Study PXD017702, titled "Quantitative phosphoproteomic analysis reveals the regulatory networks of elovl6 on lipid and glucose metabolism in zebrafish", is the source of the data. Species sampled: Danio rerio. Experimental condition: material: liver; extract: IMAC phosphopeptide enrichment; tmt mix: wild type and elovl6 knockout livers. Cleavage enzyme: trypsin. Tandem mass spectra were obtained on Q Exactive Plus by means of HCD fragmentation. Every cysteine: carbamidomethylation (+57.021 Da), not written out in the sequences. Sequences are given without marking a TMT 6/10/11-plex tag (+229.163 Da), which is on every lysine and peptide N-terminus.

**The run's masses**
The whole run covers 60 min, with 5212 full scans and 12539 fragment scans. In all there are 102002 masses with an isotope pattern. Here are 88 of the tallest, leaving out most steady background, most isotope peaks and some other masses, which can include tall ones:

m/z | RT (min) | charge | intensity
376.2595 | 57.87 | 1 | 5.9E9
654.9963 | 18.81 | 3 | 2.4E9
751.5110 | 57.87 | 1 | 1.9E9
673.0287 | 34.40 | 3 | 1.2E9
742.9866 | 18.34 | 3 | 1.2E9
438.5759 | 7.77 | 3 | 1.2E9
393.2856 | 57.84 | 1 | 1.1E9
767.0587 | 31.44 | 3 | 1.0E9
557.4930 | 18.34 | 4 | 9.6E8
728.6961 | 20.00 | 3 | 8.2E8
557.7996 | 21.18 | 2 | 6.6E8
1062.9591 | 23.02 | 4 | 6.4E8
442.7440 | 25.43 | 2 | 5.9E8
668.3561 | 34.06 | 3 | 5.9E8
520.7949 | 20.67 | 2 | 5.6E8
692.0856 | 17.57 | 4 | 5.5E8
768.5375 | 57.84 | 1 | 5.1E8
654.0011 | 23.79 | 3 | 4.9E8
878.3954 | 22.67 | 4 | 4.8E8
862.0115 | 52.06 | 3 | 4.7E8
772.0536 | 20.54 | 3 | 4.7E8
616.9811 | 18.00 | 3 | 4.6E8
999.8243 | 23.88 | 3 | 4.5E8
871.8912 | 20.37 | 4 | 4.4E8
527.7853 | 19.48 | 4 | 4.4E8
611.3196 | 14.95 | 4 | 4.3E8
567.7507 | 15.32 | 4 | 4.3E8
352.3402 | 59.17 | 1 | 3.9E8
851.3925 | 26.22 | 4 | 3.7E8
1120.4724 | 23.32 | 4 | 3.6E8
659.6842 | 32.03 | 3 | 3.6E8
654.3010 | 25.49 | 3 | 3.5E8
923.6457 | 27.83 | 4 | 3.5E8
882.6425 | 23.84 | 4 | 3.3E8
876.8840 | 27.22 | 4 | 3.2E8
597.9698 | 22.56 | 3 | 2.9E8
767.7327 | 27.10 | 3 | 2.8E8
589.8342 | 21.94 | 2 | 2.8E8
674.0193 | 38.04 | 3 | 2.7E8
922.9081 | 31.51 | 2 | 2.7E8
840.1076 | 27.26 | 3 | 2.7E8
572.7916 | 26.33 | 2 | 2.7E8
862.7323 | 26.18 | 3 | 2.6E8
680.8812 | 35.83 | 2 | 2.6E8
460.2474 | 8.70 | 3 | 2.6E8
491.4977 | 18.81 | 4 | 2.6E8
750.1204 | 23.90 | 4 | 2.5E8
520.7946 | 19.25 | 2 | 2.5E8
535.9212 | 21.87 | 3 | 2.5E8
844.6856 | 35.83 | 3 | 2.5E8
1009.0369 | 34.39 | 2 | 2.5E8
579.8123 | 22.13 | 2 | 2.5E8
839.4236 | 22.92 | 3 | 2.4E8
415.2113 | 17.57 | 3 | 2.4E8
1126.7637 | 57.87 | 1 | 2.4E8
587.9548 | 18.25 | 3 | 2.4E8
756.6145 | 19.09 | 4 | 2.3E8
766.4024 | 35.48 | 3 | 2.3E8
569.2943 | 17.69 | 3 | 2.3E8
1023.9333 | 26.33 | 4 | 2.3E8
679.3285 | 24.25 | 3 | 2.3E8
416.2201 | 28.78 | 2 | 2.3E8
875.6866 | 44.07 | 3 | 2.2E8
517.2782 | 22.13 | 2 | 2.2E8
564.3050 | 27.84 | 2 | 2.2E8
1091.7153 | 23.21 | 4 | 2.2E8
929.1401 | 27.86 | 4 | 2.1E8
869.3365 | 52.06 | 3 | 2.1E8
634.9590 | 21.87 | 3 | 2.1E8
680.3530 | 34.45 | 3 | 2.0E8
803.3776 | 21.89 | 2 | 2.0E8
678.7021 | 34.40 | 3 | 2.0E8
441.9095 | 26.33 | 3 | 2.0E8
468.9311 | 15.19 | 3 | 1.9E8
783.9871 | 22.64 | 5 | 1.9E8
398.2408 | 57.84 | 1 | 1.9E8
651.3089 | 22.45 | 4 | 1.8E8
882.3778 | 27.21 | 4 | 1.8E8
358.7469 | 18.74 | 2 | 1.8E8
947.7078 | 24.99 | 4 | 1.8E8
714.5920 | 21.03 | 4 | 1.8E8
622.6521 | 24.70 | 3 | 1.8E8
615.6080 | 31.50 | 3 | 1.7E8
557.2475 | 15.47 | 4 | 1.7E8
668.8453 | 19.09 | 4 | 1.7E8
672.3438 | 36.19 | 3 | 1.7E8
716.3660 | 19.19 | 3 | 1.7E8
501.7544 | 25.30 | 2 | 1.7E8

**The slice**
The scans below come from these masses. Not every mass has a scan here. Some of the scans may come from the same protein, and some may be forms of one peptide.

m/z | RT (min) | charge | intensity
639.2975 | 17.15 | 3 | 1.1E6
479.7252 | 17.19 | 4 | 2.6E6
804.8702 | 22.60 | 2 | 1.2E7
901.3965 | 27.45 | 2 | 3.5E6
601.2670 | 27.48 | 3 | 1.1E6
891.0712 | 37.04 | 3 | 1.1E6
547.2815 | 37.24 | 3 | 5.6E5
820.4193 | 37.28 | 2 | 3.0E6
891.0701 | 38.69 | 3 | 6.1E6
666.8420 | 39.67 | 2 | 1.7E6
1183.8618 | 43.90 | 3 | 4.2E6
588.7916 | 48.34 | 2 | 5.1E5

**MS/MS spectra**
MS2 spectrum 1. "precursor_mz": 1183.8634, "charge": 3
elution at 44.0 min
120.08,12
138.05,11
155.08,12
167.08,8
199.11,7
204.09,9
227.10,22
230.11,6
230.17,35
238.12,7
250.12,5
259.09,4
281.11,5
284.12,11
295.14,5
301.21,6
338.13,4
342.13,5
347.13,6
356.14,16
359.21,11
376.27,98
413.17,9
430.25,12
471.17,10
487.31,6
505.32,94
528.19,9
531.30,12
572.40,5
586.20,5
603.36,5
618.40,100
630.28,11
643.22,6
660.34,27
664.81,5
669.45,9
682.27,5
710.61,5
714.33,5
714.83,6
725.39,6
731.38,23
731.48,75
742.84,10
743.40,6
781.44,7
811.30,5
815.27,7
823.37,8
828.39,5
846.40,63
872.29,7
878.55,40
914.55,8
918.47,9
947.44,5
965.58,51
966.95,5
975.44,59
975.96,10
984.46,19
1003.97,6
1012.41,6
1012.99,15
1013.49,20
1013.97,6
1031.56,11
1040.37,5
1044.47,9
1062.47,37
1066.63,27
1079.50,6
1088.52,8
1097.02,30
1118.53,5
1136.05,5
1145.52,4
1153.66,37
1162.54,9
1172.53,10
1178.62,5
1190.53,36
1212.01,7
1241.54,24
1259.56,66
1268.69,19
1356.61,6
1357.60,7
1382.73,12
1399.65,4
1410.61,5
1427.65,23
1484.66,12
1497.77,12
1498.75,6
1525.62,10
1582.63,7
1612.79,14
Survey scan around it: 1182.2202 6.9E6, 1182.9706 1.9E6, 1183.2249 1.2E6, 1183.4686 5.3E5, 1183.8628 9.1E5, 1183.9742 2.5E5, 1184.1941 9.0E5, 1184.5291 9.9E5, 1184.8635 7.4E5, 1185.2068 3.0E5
Marked peaks: 120.08 is immonium F | 155.08 is internal-GP | 199.11 is internal-PE-CO | 227.10 is internal-PE | 230.17 is whole tag | 259.09 is internal-EE | 284.12 is internal-GPE | 338.13 is internal-PEE-H2O | 356.14 is internal-PEE | 359.21 is b1+ | 376.27 is y1+ | 413.17 is internal-GPEE | 430.25 is b2+ | 471.17 is internal-PEED | 487.31 is y2-H2O+ | 505.32 is y2+ | 531.30 is b3+ | 586.20 is internal-PEEDD | 618.40 is y3+ | 660.34 is b4+ | 731.38 is b5+ | 731.48 is y4+ | 828.39 is b6-H2O+ | 846.40 is b6+ | 878.55 is y5+ | 947.44 is a7+ | 965.58 is y6+ | 975.44 is b7+ | 984.46 is y15++ | 1003.97 is y16-H2O++ | 1044.47 is b8-H2O+ | 1062.47 is b8+ | 1066.63 is y7+ | 1097.02 is y18++ | 1153.66 is y8+ | 1162.54 is a9+ | 1172.53 is b9-H2O+ | 1190.53 is b9+ | 1259.56 is b10-H3PO4+ | 1268.69 is y9+ | 1356.61 is b11-H3PO4+ | 1357.60 is b11-H3PO4+ 13C | 1382.73 is y10+ | 1427.65 is b12-H3PO4+ | 1484.66 is b13-H3PO4+ | 1497.77 is y11+ | 1525.62 is b12+ | 1612.79 is y12+
Sequence: EATEADESQS(ph)PAGPEEDDNDSTSFLLEK (confidence 99%)

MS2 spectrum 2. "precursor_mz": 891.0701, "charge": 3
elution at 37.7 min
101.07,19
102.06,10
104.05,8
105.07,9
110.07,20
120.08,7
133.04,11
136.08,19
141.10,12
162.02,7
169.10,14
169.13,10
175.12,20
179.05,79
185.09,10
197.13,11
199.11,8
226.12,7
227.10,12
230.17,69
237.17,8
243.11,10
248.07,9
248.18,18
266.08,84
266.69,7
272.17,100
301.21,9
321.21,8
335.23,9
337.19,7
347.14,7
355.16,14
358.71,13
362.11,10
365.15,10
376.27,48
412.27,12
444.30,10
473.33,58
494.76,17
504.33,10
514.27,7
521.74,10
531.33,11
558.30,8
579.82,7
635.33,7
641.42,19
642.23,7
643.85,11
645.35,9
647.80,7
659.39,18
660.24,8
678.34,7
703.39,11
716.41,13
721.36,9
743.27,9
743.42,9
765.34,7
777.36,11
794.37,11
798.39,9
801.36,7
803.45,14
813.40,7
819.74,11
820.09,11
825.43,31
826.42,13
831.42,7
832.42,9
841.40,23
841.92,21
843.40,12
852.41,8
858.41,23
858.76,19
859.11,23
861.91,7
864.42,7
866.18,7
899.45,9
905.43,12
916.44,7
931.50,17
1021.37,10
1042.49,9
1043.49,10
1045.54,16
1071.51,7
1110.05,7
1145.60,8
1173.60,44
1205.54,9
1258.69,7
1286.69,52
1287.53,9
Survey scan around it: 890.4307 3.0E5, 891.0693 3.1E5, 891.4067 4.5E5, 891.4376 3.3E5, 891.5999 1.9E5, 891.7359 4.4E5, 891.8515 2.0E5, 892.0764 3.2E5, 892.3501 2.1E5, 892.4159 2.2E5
Marked peaks: 101.07 is immonium Q | 102.06 is immonium E | 104.05 is immonium M | 133.04 is immonium C(cam) | 179.05 is y1+ | 230.17 is whole tag | 243.11 is internal-QGG | 248.07 is y2-H2O+ | 266.08 is y2+ | 347.14 is y3-H2O+ | 362.11 is internal-PPS(ph) | 365.15 is y3+ | 444.30 is b2+ | 531.33 is b3+ | 659.39 is b4+ | 660.24 is internal-PPS(ph)PSN | 716.41 is b5+ | 803.45 is b6+ | 858.41 is prec-H3PO4+++ | 931.50 is b7+ | 1045.54 is b9+ | 1173.60 is b10+ | 1258.69 is a11+ | 1286.69 is b11+ | 1287.53 is y12-H3PO4+
Sequence: TLSQGSQGGQLPPS(ph)PSNTMEVSC (confidence 80%); alternatively TLSQGSQGGQLPPSPS(ph)NTMEVSC (confidence 15%)
These differ only in where the modification sits.

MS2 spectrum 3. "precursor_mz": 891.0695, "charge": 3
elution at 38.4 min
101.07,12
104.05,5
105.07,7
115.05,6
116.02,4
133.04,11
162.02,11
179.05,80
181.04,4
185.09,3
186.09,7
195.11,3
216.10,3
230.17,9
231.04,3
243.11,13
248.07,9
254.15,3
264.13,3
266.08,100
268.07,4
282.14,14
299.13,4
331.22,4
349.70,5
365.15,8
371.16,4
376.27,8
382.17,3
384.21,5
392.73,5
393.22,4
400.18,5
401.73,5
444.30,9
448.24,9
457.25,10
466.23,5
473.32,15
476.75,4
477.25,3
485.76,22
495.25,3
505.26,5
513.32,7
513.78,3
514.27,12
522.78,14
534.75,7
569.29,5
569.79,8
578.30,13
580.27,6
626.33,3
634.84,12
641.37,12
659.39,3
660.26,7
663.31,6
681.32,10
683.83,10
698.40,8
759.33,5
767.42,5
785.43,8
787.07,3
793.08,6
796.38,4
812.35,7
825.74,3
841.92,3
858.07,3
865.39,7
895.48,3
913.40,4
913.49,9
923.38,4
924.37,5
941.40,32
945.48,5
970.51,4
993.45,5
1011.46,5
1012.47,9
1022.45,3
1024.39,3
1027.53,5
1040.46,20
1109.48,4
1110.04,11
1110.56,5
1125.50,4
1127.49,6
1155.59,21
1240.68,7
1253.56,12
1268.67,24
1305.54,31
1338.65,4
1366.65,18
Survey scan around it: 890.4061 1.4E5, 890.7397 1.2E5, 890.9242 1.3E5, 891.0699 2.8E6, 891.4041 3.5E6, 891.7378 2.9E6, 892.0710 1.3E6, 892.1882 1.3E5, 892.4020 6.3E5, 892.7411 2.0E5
Marked peaks: 101.07 is immonium Q | 104.05 is immonium M | 115.05 is internal-GG | 133.04 is immonium C(cam) | 179.05 is y1+ | 185.09 is internal-PS | 186.09 is internal-QG | 195.11 is internal-PP | 216.10 is internal-SQ | 230.17 is whole tag | 243.11 is internal-QGG | 248.07 is y2-H2O+ | 264.13 is internal-PPS-H2O | 266.08 is y2+ | 282.14 is internal-PPS | 299.13 is internal-PSN | 331.22 is b1+ | 365.15 is y3+ | 371.16 is internal-QGGQ | 400.18 is internal-PSNT | 444.30 is b2+ | 466.23 is internal-PPSPS | 513.32 is b3-H3PO4+ | 580.27 is internal-PPSPSN | 641.37 is b4-H3PO4+ | 660.26 is internal-PSNTME | 698.40 is b5-H3PO4+ | 785.43 is b6-H3PO4+ | 796.38 is b5+ | 865.39 is b6-H2O+ | 913.49 is b7-H3PO4+ | 970.51 is b8-H3PO4+ | 993.45 is b7-H2O+ | 1011.46 is b7+ | 1027.53 is b9-H3PO4+ | 1125.50 is b9+ | 1155.59 is b10-H3PO4+ | 1253.56 is b10+ | 1268.67 is b11-H3PO4+ | 1305.54 is y12+ | 1338.65 is a11+ | 1366.65 is b11+
Sequence: TLS(ph)QGSQGGQLPPSPSNTMEVSC (confidence 98%)

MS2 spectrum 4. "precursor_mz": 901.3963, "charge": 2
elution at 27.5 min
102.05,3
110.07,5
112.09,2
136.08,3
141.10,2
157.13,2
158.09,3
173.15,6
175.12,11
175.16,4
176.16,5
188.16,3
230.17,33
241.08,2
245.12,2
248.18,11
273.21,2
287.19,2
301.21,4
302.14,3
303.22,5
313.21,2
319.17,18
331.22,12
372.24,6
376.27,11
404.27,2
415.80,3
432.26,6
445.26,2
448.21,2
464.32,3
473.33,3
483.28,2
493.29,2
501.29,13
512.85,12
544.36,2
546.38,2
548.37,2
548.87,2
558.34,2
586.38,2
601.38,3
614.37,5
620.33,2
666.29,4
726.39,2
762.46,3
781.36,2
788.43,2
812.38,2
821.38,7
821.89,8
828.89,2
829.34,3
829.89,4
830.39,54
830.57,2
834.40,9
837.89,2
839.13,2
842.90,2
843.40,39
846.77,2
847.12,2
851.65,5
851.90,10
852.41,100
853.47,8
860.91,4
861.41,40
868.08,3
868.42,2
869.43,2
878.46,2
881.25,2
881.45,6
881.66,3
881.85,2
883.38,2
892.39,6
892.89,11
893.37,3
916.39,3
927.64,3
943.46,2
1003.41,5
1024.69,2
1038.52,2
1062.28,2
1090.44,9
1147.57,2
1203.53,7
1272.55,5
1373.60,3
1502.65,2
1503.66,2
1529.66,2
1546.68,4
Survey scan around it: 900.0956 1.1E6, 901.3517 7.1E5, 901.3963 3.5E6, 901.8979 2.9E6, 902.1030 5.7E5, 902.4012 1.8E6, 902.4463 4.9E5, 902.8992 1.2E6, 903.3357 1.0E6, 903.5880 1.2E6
Marked peaks: 102.05 is immonium E | 112.09 is immonium R-NH3 | 136.08 is immonium Y | 158.09 is y1-NH3+ | 175.12 is y1+ | 230.17 is whole tag | 245.12 is y2-NH3+ | 302.14 is y3-NH3+ | 303.22 is a1+ | 319.17 is y3+ | 331.22 is b1+ | 404.27 is a2+ | 432.26 is b2+ | 448.21 is y4+ | 501.29 is b3-H3PO4+ | 614.37 is b4-H3PO4+ | 666.29 is y6+ | 781.36 is b5-H2O+ | 788.43 is b6-H3PO4+ | 829.34 is y7+ | 852.41 is prec-H3PO4++ | 892.39 is prec-H2O++ | 892.89 is prec-NH3++ | 916.39 is y8+ | 1003.41 is y9+ | 1038.52 is b8-H3PO4+ | 1090.44 is y10+ | 1203.53 is y11+ | 1272.55 is y12-H3PO4+ | 1373.60 is y13-H3PO4+
Sequence: TTS(ph)LSSSYSMEGSR (confidence 99%)

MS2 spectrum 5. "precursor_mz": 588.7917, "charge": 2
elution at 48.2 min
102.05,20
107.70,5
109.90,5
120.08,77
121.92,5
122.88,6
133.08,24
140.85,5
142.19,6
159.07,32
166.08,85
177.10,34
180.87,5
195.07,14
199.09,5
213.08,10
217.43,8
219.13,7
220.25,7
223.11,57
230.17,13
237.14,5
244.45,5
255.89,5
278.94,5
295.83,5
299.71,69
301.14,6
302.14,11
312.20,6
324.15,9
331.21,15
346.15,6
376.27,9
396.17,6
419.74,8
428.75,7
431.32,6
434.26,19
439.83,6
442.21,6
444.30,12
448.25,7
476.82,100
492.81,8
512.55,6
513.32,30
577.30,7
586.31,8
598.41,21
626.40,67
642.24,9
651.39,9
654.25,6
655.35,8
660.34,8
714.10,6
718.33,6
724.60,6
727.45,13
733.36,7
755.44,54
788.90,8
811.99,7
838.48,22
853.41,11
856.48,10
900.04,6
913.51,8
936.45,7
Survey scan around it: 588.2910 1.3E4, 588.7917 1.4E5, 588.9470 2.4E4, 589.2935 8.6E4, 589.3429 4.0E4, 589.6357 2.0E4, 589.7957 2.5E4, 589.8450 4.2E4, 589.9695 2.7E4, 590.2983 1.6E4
Marked peaks: 102.05 is immonium E | 120.08 is immonium F | 166.08 is y1+ | 223.11 is y2+ | 230.17 is whole tag | 324.15 is y3+ | 331.21 is b1+ | 444.30 is b2+ | 513.32 is b3-H3PO4+ | 626.40 is b4-H3PO4+ | 755.44 is b5-H3PO4+ | 853.41 is b5+ | 856.48 is b6-H3PO4+ | 913.51 is b7-H3PO4+ | 936.45 is b6-H2O+
Sequence: TLS(ph)IETGF (confidence 99%)

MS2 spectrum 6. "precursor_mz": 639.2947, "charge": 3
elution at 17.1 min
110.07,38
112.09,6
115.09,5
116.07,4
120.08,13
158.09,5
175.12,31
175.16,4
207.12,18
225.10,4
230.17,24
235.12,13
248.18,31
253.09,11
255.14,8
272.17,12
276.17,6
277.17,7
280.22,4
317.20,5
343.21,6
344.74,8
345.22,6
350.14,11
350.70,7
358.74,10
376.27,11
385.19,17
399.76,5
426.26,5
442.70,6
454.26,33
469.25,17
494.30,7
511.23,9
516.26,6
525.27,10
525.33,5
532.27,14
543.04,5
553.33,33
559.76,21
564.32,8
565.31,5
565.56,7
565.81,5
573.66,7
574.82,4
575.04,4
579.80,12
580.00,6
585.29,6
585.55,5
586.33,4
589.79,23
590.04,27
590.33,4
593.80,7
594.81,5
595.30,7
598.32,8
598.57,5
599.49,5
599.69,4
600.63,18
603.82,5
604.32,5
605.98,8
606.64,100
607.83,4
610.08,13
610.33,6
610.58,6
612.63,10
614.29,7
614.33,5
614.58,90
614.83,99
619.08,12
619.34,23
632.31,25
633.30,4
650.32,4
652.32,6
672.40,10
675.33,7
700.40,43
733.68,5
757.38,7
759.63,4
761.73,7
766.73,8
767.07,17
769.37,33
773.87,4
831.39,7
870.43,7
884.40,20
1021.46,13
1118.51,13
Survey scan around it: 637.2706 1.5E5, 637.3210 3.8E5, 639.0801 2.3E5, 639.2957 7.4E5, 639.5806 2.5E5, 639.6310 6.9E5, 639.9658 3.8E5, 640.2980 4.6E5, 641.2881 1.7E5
Marked peaks: 110.07 is immonium H | 112.09 is immonium R-NH3 | 120.08 is immonium F | 158.09 is y1-NH3+ | 175.12 is y1+ | 207.12 is internal-PH-CO | 225.10 is internal-HD-CO | 230.17 is whole tag | 235.12 is internal-PH | 253.09 is internal-HD | 255.14 is y2-NH3+ | 272.17 is y2+ | 277.17 is b3++ | 317.20 is b1+ | 343.21 is y3+ | 350.14 is internal-PHD | 350.70 is b4++ | 385.19 is y7-H3PO4++ | 426.26 is a2+ | 442.70 is y8-H3PO4++ | 454.26 is b2+ | 469.25 is y5-H3PO4+ | 511.23 is y9-H3PO4++ | 525.27 is b7++ | 525.33 is a3+ | 553.33 is b3+ | 559.76 is y10-H3PO4++ | 593.80 is b8++ | 606.64 is prec-H3PO4+++ | 632.31 is y6-H3PO4+ | 633.30 is prec-H2O+++ | 672.40 is a4+ | 675.33 is b9++ | 700.40 is b4+ | 769.37 is y7-H3PO4+ | 773.87 is b12-H3PO4++ | 884.40 is y8-H3PO4+ | 1021.46 is y9-H3PO4+ | 1118.51 is y10-H3PO4+
Sequence: SHVFPHDHYGS(ph)APR (confidence 90%)

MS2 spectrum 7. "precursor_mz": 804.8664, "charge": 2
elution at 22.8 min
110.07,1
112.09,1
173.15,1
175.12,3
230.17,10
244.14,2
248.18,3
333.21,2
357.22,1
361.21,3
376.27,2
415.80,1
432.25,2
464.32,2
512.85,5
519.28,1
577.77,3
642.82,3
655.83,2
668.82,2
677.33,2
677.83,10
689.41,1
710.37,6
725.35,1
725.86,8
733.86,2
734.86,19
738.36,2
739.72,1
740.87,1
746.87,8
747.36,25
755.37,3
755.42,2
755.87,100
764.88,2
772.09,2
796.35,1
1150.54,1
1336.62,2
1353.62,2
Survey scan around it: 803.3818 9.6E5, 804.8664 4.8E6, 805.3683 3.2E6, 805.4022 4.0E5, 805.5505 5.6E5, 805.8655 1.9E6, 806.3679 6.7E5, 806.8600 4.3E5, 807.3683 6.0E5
Marked peaks: 112.09 is immonium R-NH3 | 175.12 is y1+ | 230.17 is whole tag | 244.14 is y2-H3PO4+ | 333.21 is a1+ | 357.22 is y3-H3PO4+ | 361.21 is b1+ | 432.25 is b2+ | 519.28 is b3+ | 577.77 is b8++ | 668.82 is b10-H3PO4++ | 755.87 is prec-H3PO4++ | 796.35 is prec-NH3++ | 1150.54 is y10-H3PO4+
Sequence: MASSCMTRLS(ph)R (confidence 85%)

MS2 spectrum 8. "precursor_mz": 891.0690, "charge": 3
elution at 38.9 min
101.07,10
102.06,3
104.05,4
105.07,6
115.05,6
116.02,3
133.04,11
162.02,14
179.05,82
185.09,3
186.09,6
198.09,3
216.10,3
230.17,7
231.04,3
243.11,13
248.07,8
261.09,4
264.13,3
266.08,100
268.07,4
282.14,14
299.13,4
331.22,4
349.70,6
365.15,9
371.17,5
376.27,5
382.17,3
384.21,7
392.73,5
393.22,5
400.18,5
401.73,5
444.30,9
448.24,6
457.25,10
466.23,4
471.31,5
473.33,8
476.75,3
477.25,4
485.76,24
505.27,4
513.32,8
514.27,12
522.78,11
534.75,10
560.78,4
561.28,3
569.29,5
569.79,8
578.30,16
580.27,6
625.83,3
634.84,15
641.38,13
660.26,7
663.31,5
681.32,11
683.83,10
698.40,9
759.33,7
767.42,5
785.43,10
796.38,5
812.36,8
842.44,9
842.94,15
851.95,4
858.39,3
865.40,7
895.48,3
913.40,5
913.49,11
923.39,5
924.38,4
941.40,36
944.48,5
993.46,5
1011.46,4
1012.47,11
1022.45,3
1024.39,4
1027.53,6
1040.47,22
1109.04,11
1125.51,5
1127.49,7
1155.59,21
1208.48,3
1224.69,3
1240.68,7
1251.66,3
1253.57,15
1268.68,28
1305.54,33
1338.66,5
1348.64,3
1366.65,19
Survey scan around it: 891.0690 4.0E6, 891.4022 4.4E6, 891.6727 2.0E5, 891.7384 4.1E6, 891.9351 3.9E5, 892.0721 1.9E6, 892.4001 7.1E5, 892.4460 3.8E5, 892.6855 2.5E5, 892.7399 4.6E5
The same precursor as scan 3. The peaks in common include scan 3's b7+, b9+, b10+, b11+, y1+, y2+, y3+ and y12+.
Marked peaks: 101.07 is immonium Q | 102.06 is immonium E | 104.05 is immonium M | 115.05 is internal-GG | 133.04 is immonium C(cam) | 179.05 is y1+ | 185.09 is internal-PS | 186.09 is internal-QG | 198.09 is internal-SQ-H2O | 216.10 is internal-SQ | 230.17 is whole tag | 243.11 is internal-QGG | 248.07 is y2-H2O+ | 261.09 is internal-ME | 264.13 is internal-PPS-H2O | 266.08 is y2+ | 282.14 is internal-PPS | 299.13 is internal-PSN | 331.22 is b1+ | 365.15 is y3+ | 371.17 is internal-QGGQ | 400.18 is internal-PSNT | 444.30 is b2+ | 466.23 is internal-PPSPS | 513.32 is b3-H3PO4+ | 580.27 is internal-PPSPSN | 641.38 is b4-H3PO4+ | 660.26 is internal-PSNTME | 698.40 is b5-H3PO4+ | 785.43 is b6-H3PO4+ | 796.38 is b5+ | 865.40 is b6-H2O+ | 913.49 is b7-H3PO4+ | 993.46 is b7-H2O+ | 1011.46 is b7+ | 1027.53 is b9-H3PO4+ | 1125.51 is b9+ | 1155.59 is b10-H3PO4+ | 1208.48 is y11+ | 1253.57 is b10+ | 1268.68 is b11-H3PO4+ | 1305.54 is y12+ | 1338.66 is a11+ | 1348.64 is b11-H2O+ | 1366.65 is b11+
Sequence: TLS(ph)QGSQGGQLPPSPSNTMEVSC (confidence 99%)

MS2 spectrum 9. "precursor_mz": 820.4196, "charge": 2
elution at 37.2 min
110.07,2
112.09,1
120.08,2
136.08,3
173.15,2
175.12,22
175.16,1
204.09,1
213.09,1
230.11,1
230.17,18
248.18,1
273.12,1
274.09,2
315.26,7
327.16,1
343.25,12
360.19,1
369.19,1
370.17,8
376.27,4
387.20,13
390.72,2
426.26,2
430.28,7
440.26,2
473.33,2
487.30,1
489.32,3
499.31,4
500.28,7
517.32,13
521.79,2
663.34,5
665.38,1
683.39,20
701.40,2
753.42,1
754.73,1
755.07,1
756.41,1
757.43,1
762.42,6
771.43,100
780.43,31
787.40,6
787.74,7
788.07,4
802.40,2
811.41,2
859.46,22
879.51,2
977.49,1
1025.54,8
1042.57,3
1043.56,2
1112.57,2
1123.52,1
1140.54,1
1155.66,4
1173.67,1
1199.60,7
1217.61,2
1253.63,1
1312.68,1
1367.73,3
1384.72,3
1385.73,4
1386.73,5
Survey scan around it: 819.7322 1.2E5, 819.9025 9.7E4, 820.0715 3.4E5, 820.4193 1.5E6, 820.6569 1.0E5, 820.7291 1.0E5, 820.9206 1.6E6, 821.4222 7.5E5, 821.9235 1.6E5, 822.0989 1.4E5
Marked peaks: 112.09 is immonium R-NH3 | 136.08 is immonium Y | 175.12 is y1+ | 213.09 is internal-PD | 230.17 is whole tag | 273.12 is y2-NH3+ | 315.26 is a1+ | 343.25 is b1+ | 360.19 is internal-PVY | 369.19 is y3-H2O+ | 370.17 is y3-NH3+ | 387.20 is y3+ | 430.28 is b2+ | 489.32 is a3+ | 499.31 is b3-H2O+ | 500.28 is y4+ | 517.32 is b3+ | 663.34 is y5+ | 683.39 is b5-H3PO4+ | 771.43 is prec-H3PO4++ | 811.41 is prec-H2O++ | 859.46 is y7+ | 879.51 is b7-H3PO4+ | 977.49 is b7+ | 1025.54 is y9-H3PO4+ | 1042.57 is b8-H3PO4+ | 1112.57 is y10-H3PO4+ | 1123.52 is y9+ | 1140.54 is b8+ | 1155.66 is b9-H3PO4+ | 1199.60 is y11-H3PO4+ | 1253.63 is b9+ | 1367.73 is b11-H3PO4+
Sequence: ISSPS(ph)PVYIPDR (confidence 99%)

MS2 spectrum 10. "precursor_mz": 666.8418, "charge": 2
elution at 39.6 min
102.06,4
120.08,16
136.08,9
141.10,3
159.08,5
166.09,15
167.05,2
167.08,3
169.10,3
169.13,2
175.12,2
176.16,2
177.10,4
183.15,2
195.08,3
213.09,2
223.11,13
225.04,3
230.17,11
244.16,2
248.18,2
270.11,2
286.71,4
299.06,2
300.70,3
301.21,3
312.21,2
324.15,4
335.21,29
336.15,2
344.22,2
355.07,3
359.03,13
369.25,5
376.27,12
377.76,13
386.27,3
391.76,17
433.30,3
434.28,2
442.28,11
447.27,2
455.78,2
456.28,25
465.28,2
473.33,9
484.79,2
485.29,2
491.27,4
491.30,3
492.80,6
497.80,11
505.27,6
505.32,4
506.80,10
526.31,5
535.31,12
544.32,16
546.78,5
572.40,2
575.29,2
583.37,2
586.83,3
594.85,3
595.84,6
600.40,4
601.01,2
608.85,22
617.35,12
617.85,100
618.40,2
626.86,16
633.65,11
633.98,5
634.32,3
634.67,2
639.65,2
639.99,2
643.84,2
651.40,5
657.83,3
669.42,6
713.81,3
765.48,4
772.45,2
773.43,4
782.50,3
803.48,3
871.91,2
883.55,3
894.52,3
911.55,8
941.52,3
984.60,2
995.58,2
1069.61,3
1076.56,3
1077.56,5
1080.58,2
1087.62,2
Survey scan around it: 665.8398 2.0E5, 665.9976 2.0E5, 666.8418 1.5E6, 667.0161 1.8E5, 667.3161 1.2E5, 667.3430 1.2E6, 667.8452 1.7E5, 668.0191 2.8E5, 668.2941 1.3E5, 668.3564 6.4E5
Against scan 5, the neutral mass is about 156.10 Da heavier. Shared peaks include that scan's y1+, y2+ and y3+. Shifted by that mass: scan 5's b2+ to 600.40 (b3+ here).
Marked peaks: 102.06 is immonium E | 120.08 is immonium F | 159.08 is internal-TG | 166.09 is y1+ | 223.11 is y2+ | 230.17 is whole tag | 324.15 is y3+ | 335.21 is b4-H3PO4++ | 386.27 is b1+ | 391.76 is b5-H3PO4++ | 456.28 is b6-H3PO4++ | 505.27 is b6++ | 506.80 is b7-H3PO4++ | 535.31 is b8-H3PO4++ | 546.78 is b7-H2O++ | 572.40 is a3+ | 575.29 is b8-H2O++ | 583.37 is b3-NH3+ | 600.40 is b3+ | 617.85 is prec-H3PO4++ | 657.83 is prec-H2O++ | 669.42 is b4-H3PO4+ | 782.50 is b5-H3PO4+ | 911.55 is b6-H3PO4+ | 1069.61 is b8-H3PO4+
Sequence: RTLS(ph)IETGF (confidence 95%)

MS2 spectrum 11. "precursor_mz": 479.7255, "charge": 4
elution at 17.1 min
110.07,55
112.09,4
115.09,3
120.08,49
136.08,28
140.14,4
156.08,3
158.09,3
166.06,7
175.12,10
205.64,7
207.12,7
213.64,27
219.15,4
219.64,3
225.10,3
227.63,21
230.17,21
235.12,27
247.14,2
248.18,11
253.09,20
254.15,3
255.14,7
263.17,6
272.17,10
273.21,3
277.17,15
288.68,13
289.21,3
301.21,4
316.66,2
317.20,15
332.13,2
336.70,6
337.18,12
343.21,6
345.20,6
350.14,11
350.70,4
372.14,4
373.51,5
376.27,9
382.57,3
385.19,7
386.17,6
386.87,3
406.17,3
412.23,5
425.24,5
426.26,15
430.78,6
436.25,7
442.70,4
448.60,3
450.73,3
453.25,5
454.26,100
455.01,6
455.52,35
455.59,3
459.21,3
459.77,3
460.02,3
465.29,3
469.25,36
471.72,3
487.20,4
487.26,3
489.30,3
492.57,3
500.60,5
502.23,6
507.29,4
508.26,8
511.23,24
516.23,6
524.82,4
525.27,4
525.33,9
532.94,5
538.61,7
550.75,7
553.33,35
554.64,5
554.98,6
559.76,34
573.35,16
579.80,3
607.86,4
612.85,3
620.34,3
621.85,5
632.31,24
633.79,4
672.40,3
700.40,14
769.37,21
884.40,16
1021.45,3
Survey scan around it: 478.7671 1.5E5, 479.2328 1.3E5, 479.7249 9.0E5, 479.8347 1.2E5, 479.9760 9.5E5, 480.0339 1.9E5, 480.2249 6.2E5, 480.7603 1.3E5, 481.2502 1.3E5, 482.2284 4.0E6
Same neutral mass as scan 6, in a different charge state and at about the same time. Recurring here: scan 6's b3+, b3++, b4+, b4++, b7++, y1+, y2+ and y3+.
Marked peaks: 110.07 is immonium H | 112.09 is immonium R-NH3 | 120.08 is immonium F | 136.08 is immonium Y | 158.09 is y1-NH3+ | 175.12 is y1+ | 207.12 is internal-PH-CO | 219.15 is internal-VF-CO | 225.10 is internal-HD-CO | 227.63 is b2++ | 230.17 is whole tag | 235.12 is internal-PH | 247.14 is internal-VF | 253.09 is internal-HD | 255.14 is y2-NH3+ | 272.17 is y2+ | 277.17 is b3++ | 289.21 is a1+ | 316.66 is y6-H3PO4++ | 317.20 is b1+ | 343.21 is y3+ | 350.14 is internal-PHD | 350.70 is b4++ | 385.19 is y7-H3PO4++ | 406.17 is y10+++ | 412.23 is y4-H3PO4+ | 426.26 is a2+ | 436.25 is b2-H2O+ | 442.70 is y8-H3PO4++ | 454.26 is b2+ | 469.25 is y5-H3PO4+ | 487.20 is internal-PHDH | 511.23 is y9-H3PO4++ | 525.27 is b7++ | 525.33 is a3+ | 553.33 is b3+ | 559.76 is y10-H3PO4++ | 632.31 is y6-H3PO4+ | 672.40 is a4+ | 700.40 is b4+ | 769.37 is y7-H3PO4+ | 884.40 is y8-H3PO4+ | 1021.45 is y9-H3PO4+
Sequence: SHVFPHDHYGS(ph)APR (confidence 99%)

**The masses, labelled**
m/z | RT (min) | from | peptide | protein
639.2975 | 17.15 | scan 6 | SHVFPHDHYGS(ph)APR | amot
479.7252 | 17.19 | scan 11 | SHVFPHDHYGS(ph)APR | amot
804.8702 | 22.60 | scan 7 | MASSCMTRLS(ph)R | ndrg2
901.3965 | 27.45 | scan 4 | TTS(ph)LSSSYSMEGSR | ndrg2
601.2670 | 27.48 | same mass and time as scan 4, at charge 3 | TTS(ph)LSSSYSMEGSR | ndrg2
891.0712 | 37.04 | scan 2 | TLSQGSQGGQLPPS(ph)PSNTMEVSC (site uncertain) | ndrg2
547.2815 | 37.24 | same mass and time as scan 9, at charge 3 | ISSPS(ph)PVYIPDR | amot
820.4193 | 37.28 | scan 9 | ISSPS(ph)PVYIPDR | amot
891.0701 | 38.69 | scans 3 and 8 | TLS(ph)QGSQGGQLPPSPSNTMEVSC | ndrg2
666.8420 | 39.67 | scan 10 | RTLS(ph)IETGF | pfklb
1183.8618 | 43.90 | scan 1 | EATEADESQS(ph)PAGPEEDDNDSTSFLLEK | acin1b
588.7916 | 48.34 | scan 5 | TLS(ph)IETGF | pfklb

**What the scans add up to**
- Scans 2, 3, 4, 7 and 8: 3 peptides of Protein NDRG2 (ndrg2, Q5PR98). These scans cover residues 315-325, 328-341 and 346-368 of its 368 residues.
- Scans 5 and 10: 2 peptides of ATP-dependent 6-phosphofructokinase (pfklb, A0A0R4ID68). These scans cover residues 771-779 of its 779 residues.
- Scans 6, 9 and 11: 2 peptides of Angiomotin (amot, A0A8M2BL72). These scans cover residues 433-446 and 958-969 of its 1009 residues.